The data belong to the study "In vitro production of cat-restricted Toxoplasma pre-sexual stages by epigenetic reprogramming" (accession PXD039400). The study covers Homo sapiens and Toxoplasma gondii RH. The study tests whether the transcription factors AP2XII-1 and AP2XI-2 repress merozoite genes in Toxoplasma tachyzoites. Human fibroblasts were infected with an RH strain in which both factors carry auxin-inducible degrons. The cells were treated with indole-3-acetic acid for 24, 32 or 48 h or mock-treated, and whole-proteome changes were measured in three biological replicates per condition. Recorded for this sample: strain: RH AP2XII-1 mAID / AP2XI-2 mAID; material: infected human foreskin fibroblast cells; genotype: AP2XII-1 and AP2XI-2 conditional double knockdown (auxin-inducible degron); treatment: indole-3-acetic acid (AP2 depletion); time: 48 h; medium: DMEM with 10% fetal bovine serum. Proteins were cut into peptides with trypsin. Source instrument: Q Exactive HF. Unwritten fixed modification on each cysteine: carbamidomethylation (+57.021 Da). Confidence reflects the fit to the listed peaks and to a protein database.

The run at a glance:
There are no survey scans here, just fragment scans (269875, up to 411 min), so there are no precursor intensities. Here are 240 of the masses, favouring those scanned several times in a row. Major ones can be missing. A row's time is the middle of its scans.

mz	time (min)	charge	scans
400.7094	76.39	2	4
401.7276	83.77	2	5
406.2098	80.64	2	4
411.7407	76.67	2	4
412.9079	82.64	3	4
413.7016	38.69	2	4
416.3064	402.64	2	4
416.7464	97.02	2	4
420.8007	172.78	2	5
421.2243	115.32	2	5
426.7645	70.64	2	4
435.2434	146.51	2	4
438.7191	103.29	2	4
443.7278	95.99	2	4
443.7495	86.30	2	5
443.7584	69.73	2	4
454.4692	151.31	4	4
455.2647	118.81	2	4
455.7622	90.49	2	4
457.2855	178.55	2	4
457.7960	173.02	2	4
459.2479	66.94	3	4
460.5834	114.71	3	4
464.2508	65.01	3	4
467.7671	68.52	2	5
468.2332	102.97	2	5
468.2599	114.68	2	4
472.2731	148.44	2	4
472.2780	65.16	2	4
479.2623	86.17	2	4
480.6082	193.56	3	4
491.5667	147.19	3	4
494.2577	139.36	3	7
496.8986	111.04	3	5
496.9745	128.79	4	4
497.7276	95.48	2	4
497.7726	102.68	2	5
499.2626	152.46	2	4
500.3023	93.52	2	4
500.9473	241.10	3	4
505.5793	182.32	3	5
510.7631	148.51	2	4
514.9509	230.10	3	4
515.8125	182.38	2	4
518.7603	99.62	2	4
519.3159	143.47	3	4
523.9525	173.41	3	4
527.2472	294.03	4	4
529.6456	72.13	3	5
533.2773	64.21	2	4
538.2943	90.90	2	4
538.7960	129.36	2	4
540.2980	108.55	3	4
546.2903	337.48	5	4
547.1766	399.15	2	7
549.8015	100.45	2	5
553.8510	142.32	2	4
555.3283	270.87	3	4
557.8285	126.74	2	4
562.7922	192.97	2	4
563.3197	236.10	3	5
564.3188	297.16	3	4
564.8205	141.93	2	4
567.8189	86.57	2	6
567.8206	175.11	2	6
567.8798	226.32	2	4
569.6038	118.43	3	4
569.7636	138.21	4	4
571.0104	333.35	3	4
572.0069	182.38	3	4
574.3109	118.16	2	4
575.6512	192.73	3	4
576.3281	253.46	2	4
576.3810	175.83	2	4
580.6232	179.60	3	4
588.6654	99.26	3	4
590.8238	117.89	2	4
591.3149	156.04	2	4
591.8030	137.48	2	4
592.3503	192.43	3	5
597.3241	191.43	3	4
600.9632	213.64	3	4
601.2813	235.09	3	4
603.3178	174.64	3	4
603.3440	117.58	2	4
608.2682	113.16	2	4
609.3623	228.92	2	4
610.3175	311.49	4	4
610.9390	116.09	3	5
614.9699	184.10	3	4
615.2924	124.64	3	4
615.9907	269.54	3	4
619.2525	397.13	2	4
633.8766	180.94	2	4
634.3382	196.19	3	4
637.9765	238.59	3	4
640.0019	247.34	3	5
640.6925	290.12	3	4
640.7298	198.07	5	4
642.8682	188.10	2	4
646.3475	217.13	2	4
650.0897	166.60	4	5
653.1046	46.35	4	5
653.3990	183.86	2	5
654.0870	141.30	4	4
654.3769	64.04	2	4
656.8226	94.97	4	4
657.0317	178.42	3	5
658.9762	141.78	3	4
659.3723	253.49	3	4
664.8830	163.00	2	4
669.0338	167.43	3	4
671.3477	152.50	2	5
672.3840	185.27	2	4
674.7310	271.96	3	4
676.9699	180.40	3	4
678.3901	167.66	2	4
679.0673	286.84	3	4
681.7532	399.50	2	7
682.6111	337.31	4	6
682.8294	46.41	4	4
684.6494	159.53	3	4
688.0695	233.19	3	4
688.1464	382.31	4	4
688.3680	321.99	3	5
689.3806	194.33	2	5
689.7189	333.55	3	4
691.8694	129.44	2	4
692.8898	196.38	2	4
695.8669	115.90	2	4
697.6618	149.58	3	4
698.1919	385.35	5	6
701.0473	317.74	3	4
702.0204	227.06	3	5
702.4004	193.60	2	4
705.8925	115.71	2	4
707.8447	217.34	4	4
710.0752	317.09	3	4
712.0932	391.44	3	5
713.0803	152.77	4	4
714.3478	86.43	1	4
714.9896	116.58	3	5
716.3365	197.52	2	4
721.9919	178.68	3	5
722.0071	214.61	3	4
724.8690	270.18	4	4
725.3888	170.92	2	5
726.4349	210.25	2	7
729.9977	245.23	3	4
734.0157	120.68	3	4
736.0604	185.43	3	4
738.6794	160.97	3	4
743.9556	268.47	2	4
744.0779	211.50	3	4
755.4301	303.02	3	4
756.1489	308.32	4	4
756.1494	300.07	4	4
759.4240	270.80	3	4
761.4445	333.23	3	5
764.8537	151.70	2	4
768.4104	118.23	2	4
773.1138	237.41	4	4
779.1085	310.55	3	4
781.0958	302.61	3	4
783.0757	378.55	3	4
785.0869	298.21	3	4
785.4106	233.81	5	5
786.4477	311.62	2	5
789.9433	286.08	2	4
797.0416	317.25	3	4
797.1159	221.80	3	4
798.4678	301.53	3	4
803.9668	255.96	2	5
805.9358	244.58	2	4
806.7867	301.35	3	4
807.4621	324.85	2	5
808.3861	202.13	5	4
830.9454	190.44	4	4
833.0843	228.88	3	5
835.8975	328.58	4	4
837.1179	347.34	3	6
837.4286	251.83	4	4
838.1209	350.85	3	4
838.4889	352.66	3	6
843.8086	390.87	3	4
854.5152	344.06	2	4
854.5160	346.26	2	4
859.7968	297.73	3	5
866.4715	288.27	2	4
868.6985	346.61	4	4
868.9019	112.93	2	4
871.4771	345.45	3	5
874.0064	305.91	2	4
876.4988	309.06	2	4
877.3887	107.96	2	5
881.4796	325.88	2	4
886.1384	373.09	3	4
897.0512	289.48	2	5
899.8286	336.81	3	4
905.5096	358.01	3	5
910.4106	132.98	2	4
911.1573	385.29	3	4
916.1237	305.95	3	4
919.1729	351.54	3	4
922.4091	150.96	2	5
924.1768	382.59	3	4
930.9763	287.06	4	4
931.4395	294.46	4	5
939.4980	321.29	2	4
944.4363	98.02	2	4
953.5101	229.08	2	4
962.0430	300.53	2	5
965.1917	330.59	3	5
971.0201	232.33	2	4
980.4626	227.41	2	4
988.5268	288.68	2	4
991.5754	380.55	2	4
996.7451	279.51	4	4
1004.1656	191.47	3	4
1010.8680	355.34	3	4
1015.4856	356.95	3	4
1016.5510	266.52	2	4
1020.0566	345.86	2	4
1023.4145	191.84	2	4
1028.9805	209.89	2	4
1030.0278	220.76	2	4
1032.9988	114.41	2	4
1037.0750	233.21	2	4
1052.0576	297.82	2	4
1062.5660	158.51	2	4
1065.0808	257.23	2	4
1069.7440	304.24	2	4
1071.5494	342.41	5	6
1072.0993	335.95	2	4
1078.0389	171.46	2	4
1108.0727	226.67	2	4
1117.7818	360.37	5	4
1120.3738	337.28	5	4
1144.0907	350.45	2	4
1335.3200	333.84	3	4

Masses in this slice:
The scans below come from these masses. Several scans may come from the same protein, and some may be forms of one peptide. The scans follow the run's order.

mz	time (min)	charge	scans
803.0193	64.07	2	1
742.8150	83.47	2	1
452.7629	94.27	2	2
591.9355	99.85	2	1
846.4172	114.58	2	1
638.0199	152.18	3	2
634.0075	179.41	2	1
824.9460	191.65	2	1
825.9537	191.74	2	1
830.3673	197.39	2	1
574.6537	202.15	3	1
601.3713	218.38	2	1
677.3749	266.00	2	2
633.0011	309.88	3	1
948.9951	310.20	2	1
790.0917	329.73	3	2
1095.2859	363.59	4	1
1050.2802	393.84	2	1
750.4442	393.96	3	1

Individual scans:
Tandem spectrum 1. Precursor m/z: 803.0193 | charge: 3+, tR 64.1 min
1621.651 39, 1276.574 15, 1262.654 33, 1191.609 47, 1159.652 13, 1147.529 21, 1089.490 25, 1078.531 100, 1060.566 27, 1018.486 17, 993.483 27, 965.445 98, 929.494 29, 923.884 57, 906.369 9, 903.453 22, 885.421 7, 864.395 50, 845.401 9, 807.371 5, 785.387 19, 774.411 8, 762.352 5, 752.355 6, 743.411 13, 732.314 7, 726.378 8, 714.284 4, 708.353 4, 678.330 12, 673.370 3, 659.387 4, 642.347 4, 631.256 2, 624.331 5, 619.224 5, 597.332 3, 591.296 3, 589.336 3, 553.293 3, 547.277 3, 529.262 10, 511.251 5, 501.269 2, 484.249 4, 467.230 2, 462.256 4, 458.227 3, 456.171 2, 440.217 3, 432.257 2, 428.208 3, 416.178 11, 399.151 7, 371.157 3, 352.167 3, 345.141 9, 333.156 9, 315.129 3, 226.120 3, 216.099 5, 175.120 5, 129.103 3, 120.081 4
Leading candidate: NAFLNPQDDDEEDEDNLKER via the M+1 peak
Probability: 0.98
Not ruled out: n/a
Source protein: Pre-mRNA-splicing factor 18 (BN1205_059340, A0A125YI38, Toxoplasma gondii)
Fragment assignments: 175.120 = y1, 432.257 = y3, 659.387 = y5, 774.411 = y6, 903.453 = y7, 1018.486 = y8, 1147.529 = y9, 1276.574 = y10, 1621.651 = y13, 923.884 = y15++, 333.156 = b3, 785.387 = b7, 456.171 = int. PQDD, 120.081 = imm(F)

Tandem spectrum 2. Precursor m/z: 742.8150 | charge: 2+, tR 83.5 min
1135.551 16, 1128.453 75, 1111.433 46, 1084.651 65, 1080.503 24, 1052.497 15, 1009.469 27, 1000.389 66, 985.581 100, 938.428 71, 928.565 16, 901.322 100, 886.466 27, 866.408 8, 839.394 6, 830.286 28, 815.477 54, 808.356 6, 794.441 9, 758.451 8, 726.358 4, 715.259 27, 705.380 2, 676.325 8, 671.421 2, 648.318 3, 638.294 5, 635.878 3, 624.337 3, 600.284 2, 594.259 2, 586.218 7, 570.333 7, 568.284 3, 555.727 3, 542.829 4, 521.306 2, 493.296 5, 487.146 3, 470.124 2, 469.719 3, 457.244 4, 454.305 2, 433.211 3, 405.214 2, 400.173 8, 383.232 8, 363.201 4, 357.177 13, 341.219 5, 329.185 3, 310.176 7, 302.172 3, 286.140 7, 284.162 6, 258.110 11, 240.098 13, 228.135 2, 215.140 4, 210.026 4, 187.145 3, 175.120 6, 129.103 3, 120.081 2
Leading candidate: unknown

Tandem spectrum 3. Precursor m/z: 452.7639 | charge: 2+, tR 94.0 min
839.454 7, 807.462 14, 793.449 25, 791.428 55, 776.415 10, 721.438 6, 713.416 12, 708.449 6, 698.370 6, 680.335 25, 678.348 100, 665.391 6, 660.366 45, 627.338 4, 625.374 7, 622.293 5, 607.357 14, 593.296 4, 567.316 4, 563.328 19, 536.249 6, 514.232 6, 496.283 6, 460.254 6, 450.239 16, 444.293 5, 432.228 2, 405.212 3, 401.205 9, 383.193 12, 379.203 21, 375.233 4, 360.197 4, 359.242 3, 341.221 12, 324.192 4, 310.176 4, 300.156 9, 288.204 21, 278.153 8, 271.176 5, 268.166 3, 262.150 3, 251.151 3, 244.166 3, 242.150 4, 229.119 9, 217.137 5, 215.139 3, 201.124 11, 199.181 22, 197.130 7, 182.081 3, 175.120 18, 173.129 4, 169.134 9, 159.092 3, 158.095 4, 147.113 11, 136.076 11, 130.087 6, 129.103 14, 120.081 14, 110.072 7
Leading candidate: LIDLATMK
Probability: 0.99
Not ruled out: n/a
Source protein: ATP-dependent RNA helicase, putative (BN1205_046200, V4ZCA3, Toxoplasma gondii)
Fragment assignments: 147.113 = y1, 278.153 = y2, 379.203 = y3, 450.239 = y4, 563.328 = y5, 678.348 = y6, 791.428 = y7, 129.103 = y1-H2O, 130.087 = y1-NH3, 432.228 = y4-H2O, 324.192 = b3-H2O, 199.181 = a2, 300.156 = int. DLA, 401.205 = int. DLAT

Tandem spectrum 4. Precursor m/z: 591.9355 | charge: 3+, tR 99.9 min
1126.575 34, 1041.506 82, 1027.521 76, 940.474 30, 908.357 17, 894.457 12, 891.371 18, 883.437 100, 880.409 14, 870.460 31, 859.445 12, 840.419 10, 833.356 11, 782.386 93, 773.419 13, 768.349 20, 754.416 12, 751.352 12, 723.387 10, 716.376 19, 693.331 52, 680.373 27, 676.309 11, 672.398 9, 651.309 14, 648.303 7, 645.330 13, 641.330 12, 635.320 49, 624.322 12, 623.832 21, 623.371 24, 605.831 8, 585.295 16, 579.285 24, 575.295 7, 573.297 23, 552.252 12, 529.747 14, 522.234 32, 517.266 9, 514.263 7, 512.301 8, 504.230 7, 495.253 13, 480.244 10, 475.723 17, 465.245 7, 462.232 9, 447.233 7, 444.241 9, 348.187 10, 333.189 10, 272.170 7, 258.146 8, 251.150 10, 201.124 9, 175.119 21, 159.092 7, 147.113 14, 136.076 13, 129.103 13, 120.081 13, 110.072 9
Leading candidate: unidentified
A peptide near this m/z would explain some peaks: AAGTTFLSEMR [z=2] - 175.119 = y1, 522.234 = y4, 635.320 = y5, 782.386 = y6, 883.437 = y7, 1041.506 = y9

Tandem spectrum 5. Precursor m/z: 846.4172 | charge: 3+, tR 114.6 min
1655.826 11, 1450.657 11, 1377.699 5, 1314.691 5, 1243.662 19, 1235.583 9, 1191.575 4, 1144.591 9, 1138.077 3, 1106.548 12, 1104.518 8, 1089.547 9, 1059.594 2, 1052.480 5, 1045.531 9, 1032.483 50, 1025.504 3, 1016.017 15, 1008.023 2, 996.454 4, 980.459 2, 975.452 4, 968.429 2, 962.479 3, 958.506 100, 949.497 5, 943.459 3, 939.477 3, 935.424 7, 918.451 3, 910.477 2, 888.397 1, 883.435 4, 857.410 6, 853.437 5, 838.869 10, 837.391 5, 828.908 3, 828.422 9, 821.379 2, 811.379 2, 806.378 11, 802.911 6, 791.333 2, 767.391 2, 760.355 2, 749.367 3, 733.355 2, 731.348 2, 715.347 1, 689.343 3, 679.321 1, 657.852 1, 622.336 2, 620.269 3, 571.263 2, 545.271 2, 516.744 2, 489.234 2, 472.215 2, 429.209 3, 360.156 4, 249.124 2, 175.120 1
Leading candidate: SGDPFDPLTARPPSAPAPPSSANER via the M+3 peak
Probability: 0.99
Not ruled out: n/a
Source protein: ATPase, AFG1 family domain-containing protein (BN1205_037160, B6KSV5, Toxoplasma gondii)
Fragment assignments: 175.120 = y1, 489.234 = y4, 760.355 = y7, 857.410 = y8, 429.209 = y8++, 1025.504 = y10, 689.343 = y14++, 767.391 = y15++, 802.911 = y16++, 853.437 = y17++, 958.506 = y19++, 1016.017 = y20++, 1089.547 = y21++, 1138.077 = y22++, 472.215 = y4-NH3, 949.497 = y19-H2O++, 360.156 = int. DPF

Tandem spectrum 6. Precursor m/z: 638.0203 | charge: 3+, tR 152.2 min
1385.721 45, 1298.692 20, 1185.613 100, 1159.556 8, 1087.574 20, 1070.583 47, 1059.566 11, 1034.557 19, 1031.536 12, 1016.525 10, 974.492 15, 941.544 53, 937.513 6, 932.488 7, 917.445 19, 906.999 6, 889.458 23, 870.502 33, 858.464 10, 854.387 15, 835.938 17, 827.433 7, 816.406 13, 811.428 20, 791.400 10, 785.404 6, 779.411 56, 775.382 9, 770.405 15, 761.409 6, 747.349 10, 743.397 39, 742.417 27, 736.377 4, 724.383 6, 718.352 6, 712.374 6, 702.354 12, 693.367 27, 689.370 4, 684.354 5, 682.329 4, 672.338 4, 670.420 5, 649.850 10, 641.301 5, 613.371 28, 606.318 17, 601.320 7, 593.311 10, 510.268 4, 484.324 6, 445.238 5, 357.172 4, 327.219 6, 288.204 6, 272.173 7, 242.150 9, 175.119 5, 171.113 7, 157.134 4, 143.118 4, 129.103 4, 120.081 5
Leading candidate: VAALATSLDEAKEEIVPR
Probability: 0.99
Not ruled out: n/a
Source protein: ATPase, AFG1 family domain-containing protein (BN1205_037160, B6KSV5, Toxoplasma gondii)
Fragment assignments: 175.119 = y1, 272.173 = y2, 484.324 = y4, 613.371 = y5, 742.417 = y6, 870.502 = y7, 941.544 = y8, 1070.583 = y9, 1185.613 = y10, 593.311 = y10++, 1298.692 = y11, 649.850 = y11++, 1385.721 = y12, 693.367 = y12++, 779.411 = y14++, 906.999 = y17++, 171.113 = b2, 242.150 = b3, 684.354 = y12-H2O++, 770.405 = y14-H2O++, 827.433 = y15-NH3++, 143.118 = a2

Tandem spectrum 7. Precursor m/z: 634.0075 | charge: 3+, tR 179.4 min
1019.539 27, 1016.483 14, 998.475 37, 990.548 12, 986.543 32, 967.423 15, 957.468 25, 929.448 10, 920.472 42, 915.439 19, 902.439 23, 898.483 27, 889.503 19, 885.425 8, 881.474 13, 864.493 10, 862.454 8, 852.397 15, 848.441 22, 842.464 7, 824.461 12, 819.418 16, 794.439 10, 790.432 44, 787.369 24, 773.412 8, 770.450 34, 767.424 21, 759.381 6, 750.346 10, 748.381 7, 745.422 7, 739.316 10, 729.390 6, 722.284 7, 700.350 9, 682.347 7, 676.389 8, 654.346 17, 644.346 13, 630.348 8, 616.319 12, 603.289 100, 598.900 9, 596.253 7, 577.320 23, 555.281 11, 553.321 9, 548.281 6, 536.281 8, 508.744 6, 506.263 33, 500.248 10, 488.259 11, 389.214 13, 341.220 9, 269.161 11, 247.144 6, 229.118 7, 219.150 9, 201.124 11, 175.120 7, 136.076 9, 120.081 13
Leading candidate: RYPADPSQTISLSTIHI via the M+1 peak
Probability: 0.99
Not ruled out: n/a
Source protein: Pre-mRNA-splicing factor 18 (BN1205_059340, A0A125YI38, Toxoplasma gondii)
Fragment assignments: 269.161 = y2, 770.450 = y7, 790.432 = y15++, 488.259 = b4, 603.289 = b5, 700.350 = b6, 787.369 = b7, 915.439 = b8, 1016.483 = b9, 508.744 = b9++, 759.381 = b14++, 998.475 = b9-H2O, 136.076 = imm(Y)

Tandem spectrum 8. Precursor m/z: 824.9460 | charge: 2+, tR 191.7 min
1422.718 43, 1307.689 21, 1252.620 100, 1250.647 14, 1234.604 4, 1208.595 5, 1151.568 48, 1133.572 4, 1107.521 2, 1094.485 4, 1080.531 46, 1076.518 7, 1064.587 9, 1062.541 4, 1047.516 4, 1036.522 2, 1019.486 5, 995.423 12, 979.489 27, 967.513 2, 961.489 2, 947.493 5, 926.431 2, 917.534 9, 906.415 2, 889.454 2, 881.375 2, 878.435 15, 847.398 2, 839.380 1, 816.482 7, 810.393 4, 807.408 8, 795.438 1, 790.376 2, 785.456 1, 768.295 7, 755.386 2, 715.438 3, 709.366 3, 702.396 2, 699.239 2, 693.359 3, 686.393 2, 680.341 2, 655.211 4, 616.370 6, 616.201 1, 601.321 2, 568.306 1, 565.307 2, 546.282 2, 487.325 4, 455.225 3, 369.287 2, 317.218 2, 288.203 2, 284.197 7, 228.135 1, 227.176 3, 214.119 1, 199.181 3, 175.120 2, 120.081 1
Leading candidate: LLGITATTANFEELR
Probability: 0.90
Not ruled out: n/a
Source protein: ATPase, AFG1 family domain-containing protein (BN1205_037160, B6KSV5, Toxoplasma gondii)
Fragment assignments: 175.120 = y1, 288.203 = y2, 546.282 = y4, 693.359 = y5, 807.408 = y6, 878.435 = y7, 979.489 = y8, 1080.531 = y9, 1151.568 = y10, 1252.620 = y11, 1422.718 = y13, 227.176 = b2, 284.197 = b3, 790.376 = y6-NH3, 961.489 = y8-H2O, 1133.572 = y10-H2O, 1234.604 = y11-H2O, 199.181 = a2, 120.081 = imm(F)
Likely interfering peptide: GGVQGGEFTTVEGLLGK [z=2] - 214.119 = b3, 317.218 = y3, 487.325 = y5, 616.370 = y6, 715.438 = y7, 816.482 = y8, 917.534 = y9, 1307.689 = y13

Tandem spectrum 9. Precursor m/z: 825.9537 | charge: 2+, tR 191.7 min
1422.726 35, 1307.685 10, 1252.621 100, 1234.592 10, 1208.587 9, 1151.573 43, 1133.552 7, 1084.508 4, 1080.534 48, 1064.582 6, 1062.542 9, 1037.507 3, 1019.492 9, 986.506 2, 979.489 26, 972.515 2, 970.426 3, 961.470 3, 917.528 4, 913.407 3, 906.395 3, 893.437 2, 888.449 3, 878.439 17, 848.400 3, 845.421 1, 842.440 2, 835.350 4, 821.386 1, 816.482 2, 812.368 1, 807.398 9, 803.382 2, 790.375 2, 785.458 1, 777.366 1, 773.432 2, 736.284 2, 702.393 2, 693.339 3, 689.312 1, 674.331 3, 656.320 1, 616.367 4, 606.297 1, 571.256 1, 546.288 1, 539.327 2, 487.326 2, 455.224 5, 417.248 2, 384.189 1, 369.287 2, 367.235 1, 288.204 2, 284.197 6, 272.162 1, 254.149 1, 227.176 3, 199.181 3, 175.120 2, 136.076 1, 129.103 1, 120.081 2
Leading candidate: LLGITATTANFEELR via the M+2 peak
Probability: 0.99
Not ruled out: n/a
Source protein: ATPase, AFG1 family domain-containing protein (BN1205_037160, B6KSV5, Toxoplasma gondii)
Fragment assignments: 175.120 = y1, 288.204 = y2, 417.248 = y3, 546.288 = y4, 807.398 = y6, 878.439 = y7, 979.489 = y8, 1080.534 = y9, 1151.573 = y10, 1252.621 = y11, 1422.726 = y13, 227.176 = b2, 284.197 = b3, 790.375 = y6-NH3, 961.470 = y8-H2O, 1133.552 = y10-H2O, 199.181 = a2, 254.149 = int. GIT-H2O, 272.162 = int. GIT, 120.081 = imm(F)

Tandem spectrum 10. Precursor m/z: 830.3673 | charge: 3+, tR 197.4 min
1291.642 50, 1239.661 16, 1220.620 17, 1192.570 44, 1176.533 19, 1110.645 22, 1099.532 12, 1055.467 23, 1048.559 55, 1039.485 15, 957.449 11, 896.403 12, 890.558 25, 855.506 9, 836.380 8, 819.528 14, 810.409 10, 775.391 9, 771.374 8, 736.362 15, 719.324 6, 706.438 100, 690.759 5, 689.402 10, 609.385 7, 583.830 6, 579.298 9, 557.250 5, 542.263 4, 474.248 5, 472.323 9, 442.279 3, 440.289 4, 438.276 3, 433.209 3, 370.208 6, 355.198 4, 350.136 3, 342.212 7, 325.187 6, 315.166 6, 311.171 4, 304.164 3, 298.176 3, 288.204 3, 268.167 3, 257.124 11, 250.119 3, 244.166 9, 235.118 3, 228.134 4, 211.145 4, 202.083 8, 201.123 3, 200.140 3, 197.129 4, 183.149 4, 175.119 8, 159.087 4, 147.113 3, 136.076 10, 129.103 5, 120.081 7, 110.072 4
Leading candidate: none found

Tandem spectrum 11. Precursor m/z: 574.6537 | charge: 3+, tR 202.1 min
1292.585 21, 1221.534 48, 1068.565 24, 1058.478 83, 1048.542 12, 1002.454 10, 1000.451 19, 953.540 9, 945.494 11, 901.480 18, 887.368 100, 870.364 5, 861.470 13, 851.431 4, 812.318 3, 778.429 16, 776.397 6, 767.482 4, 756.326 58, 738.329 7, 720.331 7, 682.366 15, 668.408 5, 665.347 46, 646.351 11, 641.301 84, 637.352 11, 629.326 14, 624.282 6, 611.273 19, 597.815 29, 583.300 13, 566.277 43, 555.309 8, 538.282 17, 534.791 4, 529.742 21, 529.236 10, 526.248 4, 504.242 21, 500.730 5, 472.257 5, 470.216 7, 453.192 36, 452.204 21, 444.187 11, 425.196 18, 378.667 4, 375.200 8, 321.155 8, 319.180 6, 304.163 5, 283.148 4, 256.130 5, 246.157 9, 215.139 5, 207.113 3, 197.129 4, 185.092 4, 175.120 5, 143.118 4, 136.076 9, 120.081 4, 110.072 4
Leading candidate: ELAVQIDGEVHSLLAK
Probability: 0.90
Not ruled out: n/a
Source protein: ATP-dependent RNA helicase, putative (BN1205_046200, V4ZCA3, Toxoplasma gondii)
Fragment assignments: 668.408 = y6, 767.482 = y7, 953.540 = y9, 1068.565 = y10, 534.791 = y10++, 646.351 = y12-H2O++, 637.352 = b6-NH3, 215.139 = a2, 861.470 = precursor++, 110.072 = imm(H)

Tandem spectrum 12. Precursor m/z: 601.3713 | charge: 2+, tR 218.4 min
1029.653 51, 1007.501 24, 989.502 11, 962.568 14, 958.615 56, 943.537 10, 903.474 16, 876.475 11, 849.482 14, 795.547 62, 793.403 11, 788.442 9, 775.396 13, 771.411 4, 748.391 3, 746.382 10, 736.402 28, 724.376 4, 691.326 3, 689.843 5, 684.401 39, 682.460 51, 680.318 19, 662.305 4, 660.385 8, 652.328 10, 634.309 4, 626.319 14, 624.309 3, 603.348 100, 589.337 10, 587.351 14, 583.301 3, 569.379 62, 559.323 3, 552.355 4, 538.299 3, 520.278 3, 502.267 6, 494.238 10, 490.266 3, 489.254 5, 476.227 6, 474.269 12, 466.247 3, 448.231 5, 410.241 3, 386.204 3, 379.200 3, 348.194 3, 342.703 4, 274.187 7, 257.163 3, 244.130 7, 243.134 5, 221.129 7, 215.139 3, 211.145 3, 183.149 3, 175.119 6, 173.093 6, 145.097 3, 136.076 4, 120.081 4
Leading candidate: TAAYLIPLLAR
Probability: 0.99
Not ruled out: n/a
Source protein: ATP-dependent RNA helicase, putative (BN1205_046200, V4ZCA3, Toxoplasma gondii)
Fragment assignments: 175.119 = y1, 569.379 = y5, 682.460 = y6, 795.547 = y7, 958.615 = y8, 1029.653 = y9, 173.093 = b2, 244.130 = b3, 520.278 = b5, 552.355 = y5-NH3, 502.267 = b5-H2O, 145.097 = a2, 348.194 = int. AYL, 136.076 = imm(Y)
Likely interfering peptide: ENLHWLVDIPLAQQK [z=3] - 474.269 = y4, 494.238 = b4, 587.351 = y5, 680.318 = b5, 684.401 = y6, 793.403 = b6, 1007.501 = b8

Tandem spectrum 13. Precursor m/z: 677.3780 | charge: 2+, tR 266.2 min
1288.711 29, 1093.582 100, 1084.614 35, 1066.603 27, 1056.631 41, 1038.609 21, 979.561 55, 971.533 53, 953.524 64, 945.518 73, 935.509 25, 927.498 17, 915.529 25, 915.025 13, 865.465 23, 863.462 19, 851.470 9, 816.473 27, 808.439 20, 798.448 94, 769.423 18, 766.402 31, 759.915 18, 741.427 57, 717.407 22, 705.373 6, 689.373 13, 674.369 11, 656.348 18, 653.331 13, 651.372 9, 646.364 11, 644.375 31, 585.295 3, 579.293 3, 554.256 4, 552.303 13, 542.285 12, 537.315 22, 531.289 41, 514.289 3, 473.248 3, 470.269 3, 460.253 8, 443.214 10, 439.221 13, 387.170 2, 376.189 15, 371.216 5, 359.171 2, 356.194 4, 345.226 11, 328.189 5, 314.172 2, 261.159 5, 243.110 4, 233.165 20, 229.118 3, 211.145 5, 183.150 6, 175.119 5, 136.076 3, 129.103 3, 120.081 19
Leading candidate: FIDLVDVLYEK
Probability: 0.90
Not ruled out: n/a
Source protein: ATPase, AFG1 family domain-containing protein (BN1205_037160, B6KSV5, Toxoplasma gondii)
Fragment assignments: 439.221 = y3, 552.303 = y4, 651.372 = y5, 766.402 = y6, 865.465 = y7, 1093.582 = y9, 261.159 = b2, 376.189 = b3, 915.529 = b8, 129.103 = y1-H2O, 233.165 = a2, 314.172 = int. VDV, 328.189 = int. DLV, 443.214 = int. DLVD, 120.081 = imm(F), 136.076 = imm(Y)

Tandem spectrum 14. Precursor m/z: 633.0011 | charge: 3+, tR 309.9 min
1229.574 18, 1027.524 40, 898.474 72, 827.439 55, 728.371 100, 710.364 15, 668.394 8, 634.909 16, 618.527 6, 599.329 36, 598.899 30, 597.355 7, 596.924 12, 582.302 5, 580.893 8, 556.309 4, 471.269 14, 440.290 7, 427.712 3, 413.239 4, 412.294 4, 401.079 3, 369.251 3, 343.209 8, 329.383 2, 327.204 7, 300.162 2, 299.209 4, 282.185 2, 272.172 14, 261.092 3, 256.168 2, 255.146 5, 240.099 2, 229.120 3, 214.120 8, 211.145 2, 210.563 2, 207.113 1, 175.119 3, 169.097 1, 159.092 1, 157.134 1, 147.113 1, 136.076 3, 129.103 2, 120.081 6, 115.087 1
Leading candidate: AAALLVEAMEAVEQQAPR
Probability: 0.99
Not ruled out: n/a
Source protein: ATP-dependent RNA helicase, putative (BN1205_046200, V4ZCA3, Toxoplasma gondii)
Fragment assignments: 175.119 = y1, 272.172 = y2, 343.209 = y3, 471.269 = y4, 599.329 = y5, 728.371 = y6, 827.439 = y7, 898.474 = y8, 1027.524 = y9, 214.120 = b3, 327.204 = b4, 440.290 = b5, 668.394 = b7, 255.146 = y2-NH3, 582.302 = y5-NH3, 710.364 = y6-H2O, 115.087 = a2, 299.209 = a4, 412.294 = a5, 169.097 = int. AP, 229.120 = int. VE, 256.168 = int. AAL, 261.092 = int. ME, 369.251 = int. AALL, 413.239 = int. LVEA

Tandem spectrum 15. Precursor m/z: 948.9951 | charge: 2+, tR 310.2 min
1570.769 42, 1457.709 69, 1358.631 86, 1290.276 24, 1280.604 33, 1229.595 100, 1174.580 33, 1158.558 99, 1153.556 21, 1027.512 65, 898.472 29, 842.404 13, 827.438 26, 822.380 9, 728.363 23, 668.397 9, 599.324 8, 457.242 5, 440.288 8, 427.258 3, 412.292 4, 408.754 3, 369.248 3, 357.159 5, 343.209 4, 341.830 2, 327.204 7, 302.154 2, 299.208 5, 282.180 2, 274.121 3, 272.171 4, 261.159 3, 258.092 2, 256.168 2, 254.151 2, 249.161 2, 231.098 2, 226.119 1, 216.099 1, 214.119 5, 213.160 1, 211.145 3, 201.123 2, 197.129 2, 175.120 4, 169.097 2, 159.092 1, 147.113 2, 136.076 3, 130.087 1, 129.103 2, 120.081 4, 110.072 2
Same neutral mass as scan 14, in a different charge state and at about the same time. Recurring here: that scan's y1, y2, y3, y5, y6, y7, y8 and y9.
Leading candidate: AAALLVEAMEAVEQQAPR
Probability: 0.99
Not ruled out: n/a
Source protein: ATP-dependent RNA helicase, putative (BN1205_046200, V4ZCA3, Toxoplasma gondii)
Fragment assignments: 175.120 = y1, 272.171 = y2, 343.209 = y3, 599.324 = y5, 728.363 = y6, 827.438 = y7, 898.472 = y8, 1027.512 = y9, 1158.558 = y10, 1229.595 = y11, 1358.631 = y12, 1457.709 = y13, 1570.769 = y14, 214.119 = b3, 327.204 = b4, 440.288 = b5, 668.397 = b7, 299.208 = a4, 412.292 = a5, 169.097 = int. AP, 213.160 = int. LV, 256.168 = int. AAL, 369.248 = int. AALL

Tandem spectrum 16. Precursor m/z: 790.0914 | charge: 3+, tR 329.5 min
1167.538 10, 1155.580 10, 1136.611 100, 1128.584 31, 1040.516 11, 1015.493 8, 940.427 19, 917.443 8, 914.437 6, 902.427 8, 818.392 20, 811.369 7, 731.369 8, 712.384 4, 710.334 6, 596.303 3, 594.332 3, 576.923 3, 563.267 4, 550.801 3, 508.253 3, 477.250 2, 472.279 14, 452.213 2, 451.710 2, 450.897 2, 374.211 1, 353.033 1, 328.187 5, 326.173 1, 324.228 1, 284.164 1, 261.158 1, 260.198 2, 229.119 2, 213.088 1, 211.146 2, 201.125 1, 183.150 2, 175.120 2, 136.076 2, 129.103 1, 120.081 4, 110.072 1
Leading candidate: FQW[Dioxidation]LASHLLPLLVSGSDPDLK
Probability: 0.35
Not ruled out: n/a
Source protein: ATP-dependent RNA helicase, putative (BN1205_046200, V4ZCA3, Toxoplasma gondii), if the peptide is right
Fragment assignments: 260.198 = y2, 472.279 = y4, 731.369 = y7, 818.392 = y8, 917.443 = y9, 902.427 = b7, 451.710 = b7++, 1015.493 = b8, 508.253 = b8++, 1128.584 = b9, 129.103 = y1-H2O, 324.228 = int. LLP, 326.173 = int. PDL, 110.072 = imm(H), 120.081 = imm(F)

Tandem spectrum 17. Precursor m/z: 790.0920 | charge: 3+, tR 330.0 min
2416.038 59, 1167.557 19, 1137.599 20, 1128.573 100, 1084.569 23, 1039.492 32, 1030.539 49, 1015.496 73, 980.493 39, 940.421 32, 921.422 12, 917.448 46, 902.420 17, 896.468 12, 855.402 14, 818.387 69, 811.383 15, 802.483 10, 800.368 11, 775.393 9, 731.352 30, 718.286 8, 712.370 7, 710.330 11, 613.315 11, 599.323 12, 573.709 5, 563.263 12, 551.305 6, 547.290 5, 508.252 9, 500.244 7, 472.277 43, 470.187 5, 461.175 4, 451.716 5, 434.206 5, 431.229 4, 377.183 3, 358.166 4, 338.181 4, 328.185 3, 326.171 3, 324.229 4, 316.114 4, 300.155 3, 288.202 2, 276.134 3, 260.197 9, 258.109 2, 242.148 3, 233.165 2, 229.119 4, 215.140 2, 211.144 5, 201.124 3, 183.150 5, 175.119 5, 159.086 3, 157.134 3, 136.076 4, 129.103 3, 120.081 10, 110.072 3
Leading candidate: FQW[Dioxidation]LASHLLPLLVSGSDPDLK
Probability: 0.80
Not ruled out: n/a
Source protein: ATP-dependent RNA helicase, putative (BN1205_046200, V4ZCA3, Toxoplasma gondii), if the peptide is right
Fragment assignments: 260.197 = y2, 472.277 = y4, 731.352 = y7, 818.387 = y8, 917.448 = y9, 1030.539 = y10, 276.134 = b2, 902.420 = b7, 451.716 = b7++, 1015.496 = b8, 508.252 = b8++, 1128.573 = b9, 613.315 = b10++, 129.103 = y1-H2O, 800.368 = y8-H2O, 183.150 = int. LP-CO, 201.124 = int. DL-CO, 211.144 = int. LP, 229.119 = int. DL, 324.229 = int. LLP, 326.171 = int. PDL, 338.181 = int. SHL, 110.072 = imm(H), 120.081 = imm(F)

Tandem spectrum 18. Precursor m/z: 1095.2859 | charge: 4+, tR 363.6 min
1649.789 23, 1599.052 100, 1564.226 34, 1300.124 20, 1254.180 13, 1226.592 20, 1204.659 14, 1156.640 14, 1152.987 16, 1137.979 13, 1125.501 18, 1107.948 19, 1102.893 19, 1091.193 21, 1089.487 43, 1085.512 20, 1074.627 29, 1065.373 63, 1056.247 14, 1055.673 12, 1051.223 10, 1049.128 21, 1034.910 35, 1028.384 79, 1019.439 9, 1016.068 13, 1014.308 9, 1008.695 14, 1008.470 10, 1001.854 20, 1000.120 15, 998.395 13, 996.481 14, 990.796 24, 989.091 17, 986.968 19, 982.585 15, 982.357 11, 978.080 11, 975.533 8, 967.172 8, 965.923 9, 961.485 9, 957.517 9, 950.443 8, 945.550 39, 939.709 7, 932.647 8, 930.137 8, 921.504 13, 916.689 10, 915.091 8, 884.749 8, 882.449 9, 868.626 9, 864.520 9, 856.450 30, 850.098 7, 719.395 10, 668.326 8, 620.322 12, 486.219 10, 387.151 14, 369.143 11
Leading candidate: EEQVISLGPQVAEGENVFGVCHIFASFN[Deamidated]DTFVHVTDLSGK
Probability: 0.45
Not ruled out: n/a
Source protein: Small ribosomal subunit protein uS11 (RPS14, P62263, Homo sapiens), if the peptide is right
Fragment assignments: 620.322 = y6, 719.395 = y7, 1226.592 = y22++, 1300.124 = y23++, 1000.120 = y27+++, 1564.226 = y28++, 387.151 = b3, 486.219 = b4, 856.450 = b8, 1649.789 = y15-H2O, 369.143 = b3-H2O, 668.326 = b6-H2O

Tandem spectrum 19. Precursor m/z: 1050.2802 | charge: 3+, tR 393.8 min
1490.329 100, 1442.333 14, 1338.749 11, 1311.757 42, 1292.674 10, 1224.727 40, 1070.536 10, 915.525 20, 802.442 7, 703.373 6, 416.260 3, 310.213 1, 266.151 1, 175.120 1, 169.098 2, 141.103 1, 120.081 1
Leading candidate: APPPPVSPRPLLDVSSLISPLVLVATDVAAR via the M+1 peak
Probability: 0.90
Not ruled out: n/a
Source protein: ATP-dependent RNA helicase, putative (BN1205_046200, V4ZCA3, Toxoplasma gondii)
Fragment assignments: 175.120 = y1, 416.260 = y4, 703.373 = y7, 802.442 = y8, 915.525 = y9, 1224.727 = y12, 1311.757 = y13, 169.098 = b2, 266.151 = b3, 141.103 = a2, 310.213 = int. PLV

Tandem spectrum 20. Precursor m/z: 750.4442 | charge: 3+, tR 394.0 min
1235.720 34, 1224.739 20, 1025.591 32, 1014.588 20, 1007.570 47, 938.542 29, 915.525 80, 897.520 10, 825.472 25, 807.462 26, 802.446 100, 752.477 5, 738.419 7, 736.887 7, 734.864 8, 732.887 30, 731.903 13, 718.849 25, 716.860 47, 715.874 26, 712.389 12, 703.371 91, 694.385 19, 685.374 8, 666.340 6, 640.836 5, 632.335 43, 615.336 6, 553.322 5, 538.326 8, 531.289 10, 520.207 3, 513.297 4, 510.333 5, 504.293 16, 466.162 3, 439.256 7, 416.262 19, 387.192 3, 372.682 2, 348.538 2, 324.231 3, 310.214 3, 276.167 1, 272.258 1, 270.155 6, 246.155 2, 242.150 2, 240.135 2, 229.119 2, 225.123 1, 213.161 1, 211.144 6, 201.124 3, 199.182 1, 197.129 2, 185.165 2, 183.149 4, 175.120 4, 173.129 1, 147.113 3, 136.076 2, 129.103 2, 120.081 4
Leading candidate: PLLDVSSLISPLVLVATDVAAR
Probability: 0.99
Not ruled out: n/a
Source protein: ATP-dependent RNA helicase, putative (BN1205_046200, V4ZCA3, Toxoplasma gondii)
Fragment assignments: 175.120 = y1, 246.155 = y2, 416.262 = y4, 531.289 = y5, 632.335 = y6, 703.371 = y7, 802.446 = y8, 915.525 = y9, 1014.588 = y10, 1224.739 = y12, 211.144 = b2, 324.231 = b3, 439.256 = b4, 538.326 = b5, 712.389 = b7, 825.472 = b8, 938.542 = b9, 1025.591 = b10, 1235.720 = b12, 685.374 = y7-H2O, 897.520 = y9-H2O, 694.385 = b7-H2O, 807.462 = b8-H2O, 1007.570 = b10-H2O, 183.149 = a2, 510.333 = a5, 173.129 = int. SL-CO, 185.165 = int. LV-CO, 201.124 = int. SL, 213.161 = int. LV, 229.119 = int. LD, 242.150 = int. VAA, 310.214 = int. PLV

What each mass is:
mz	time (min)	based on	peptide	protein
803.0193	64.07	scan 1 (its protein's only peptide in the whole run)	NAFLNPQDDDEEDEDNLKER via the M+1 peak	Pre-mRNA-splicing factor 18 (A0A125YI38) (rests on one peptide)
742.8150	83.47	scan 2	not assigned	-
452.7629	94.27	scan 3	LIDLATMK	ATP-dependent RNA helicase, putative (V4ZCA3)
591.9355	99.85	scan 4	not assigned	-
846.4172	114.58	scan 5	SGDPFDPLTARPPSAPAPPSSANER via the M+3 peak	ATPase, AFG1 family domain-containing protein (B6KSV5)
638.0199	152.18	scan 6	VAALATSLDEAKEEIVPR	ATPase, AFG1 family domain-containing protein (B6KSV5)
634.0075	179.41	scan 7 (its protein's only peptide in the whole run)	RYPADPSQTISLSTIHI via the M+1 peak	Pre-mRNA-splicing factor 18 (A0A125YI38) (rests on one peptide)
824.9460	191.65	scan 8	LLGITATTANFEELR	ATPase, AFG1 family domain-containing protein (B6KSV5)
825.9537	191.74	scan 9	LLGITATTANFEELR via the M+2 peak	ATPase, AFG1 family domain-containing protein (B6KSV5)
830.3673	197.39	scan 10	not assigned	-
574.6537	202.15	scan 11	ELAVQIDGEVHSLLAK	ATP-dependent RNA helicase, putative (V4ZCA3)
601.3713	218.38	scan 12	TAAYLIPLLAR	ATP-dependent RNA helicase, putative (V4ZCA3)
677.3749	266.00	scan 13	FIDLVDVLYEK	ATPase, AFG1 family domain-containing protein (B6KSV5)
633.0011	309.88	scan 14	AAALLVEAMEAVEQQAPR	ATP-dependent RNA helicase, putative (V4ZCA3)
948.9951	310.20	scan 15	AAALLVEAMEAVEQQAPR	ATP-dependent RNA helicase, putative (V4ZCA3)
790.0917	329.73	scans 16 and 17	FQW[Dioxidation]LASHLLPLLVSGSDPDLK (uncertain)	ATP-dependent RNA helicase, putative (V4ZCA3), if the peptide is right
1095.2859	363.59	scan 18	EEQVISLGPQVAEGENVFGVCHIFASFN[Deamidated]DTFVHVTDLSGK (only a guess)	RPS14, if the peptide is right
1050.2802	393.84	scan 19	APPPPVSPRPLLDVSSLISPLVLVATDVAAR via the M+1 peak	ATP-dependent RNA helicase, putative (V4ZCA3)
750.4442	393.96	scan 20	PLLDVSSLISPLVLVATDVAAR	ATP-dependent RNA helicase, putative (V4ZCA3)

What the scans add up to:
- Scans 1 and 7: 2 peptides of Pre-mRNA-splicing factor 18 (BN1205_059340, A0A125YI38, Toxoplasma gondii). These scans cover residues 148-167 and 410-426 of its 426 residues.
- Scans 3, 11, 12, 14, 15, 19 and 20: 6 peptides of ATP-dependent RNA helicase, putative (BN1205_046200, V4ZCA3, Toxoplasma gondii). These scans cover residues 254-264, 308-323, 365-372, 631-661 and 711-728 of its 1144 residues. Scans 16 and 17 may belong here too.
- Scans 5, 6, 8, 9 and 13: 4 peptides of ATPase, AFG1 family domain-containing protein (BN1205_037160, B6KSV5, Toxoplasma gondii). These scans cover residues 178-202, 224-241, 498-508 and 523-537 of its 708 residues.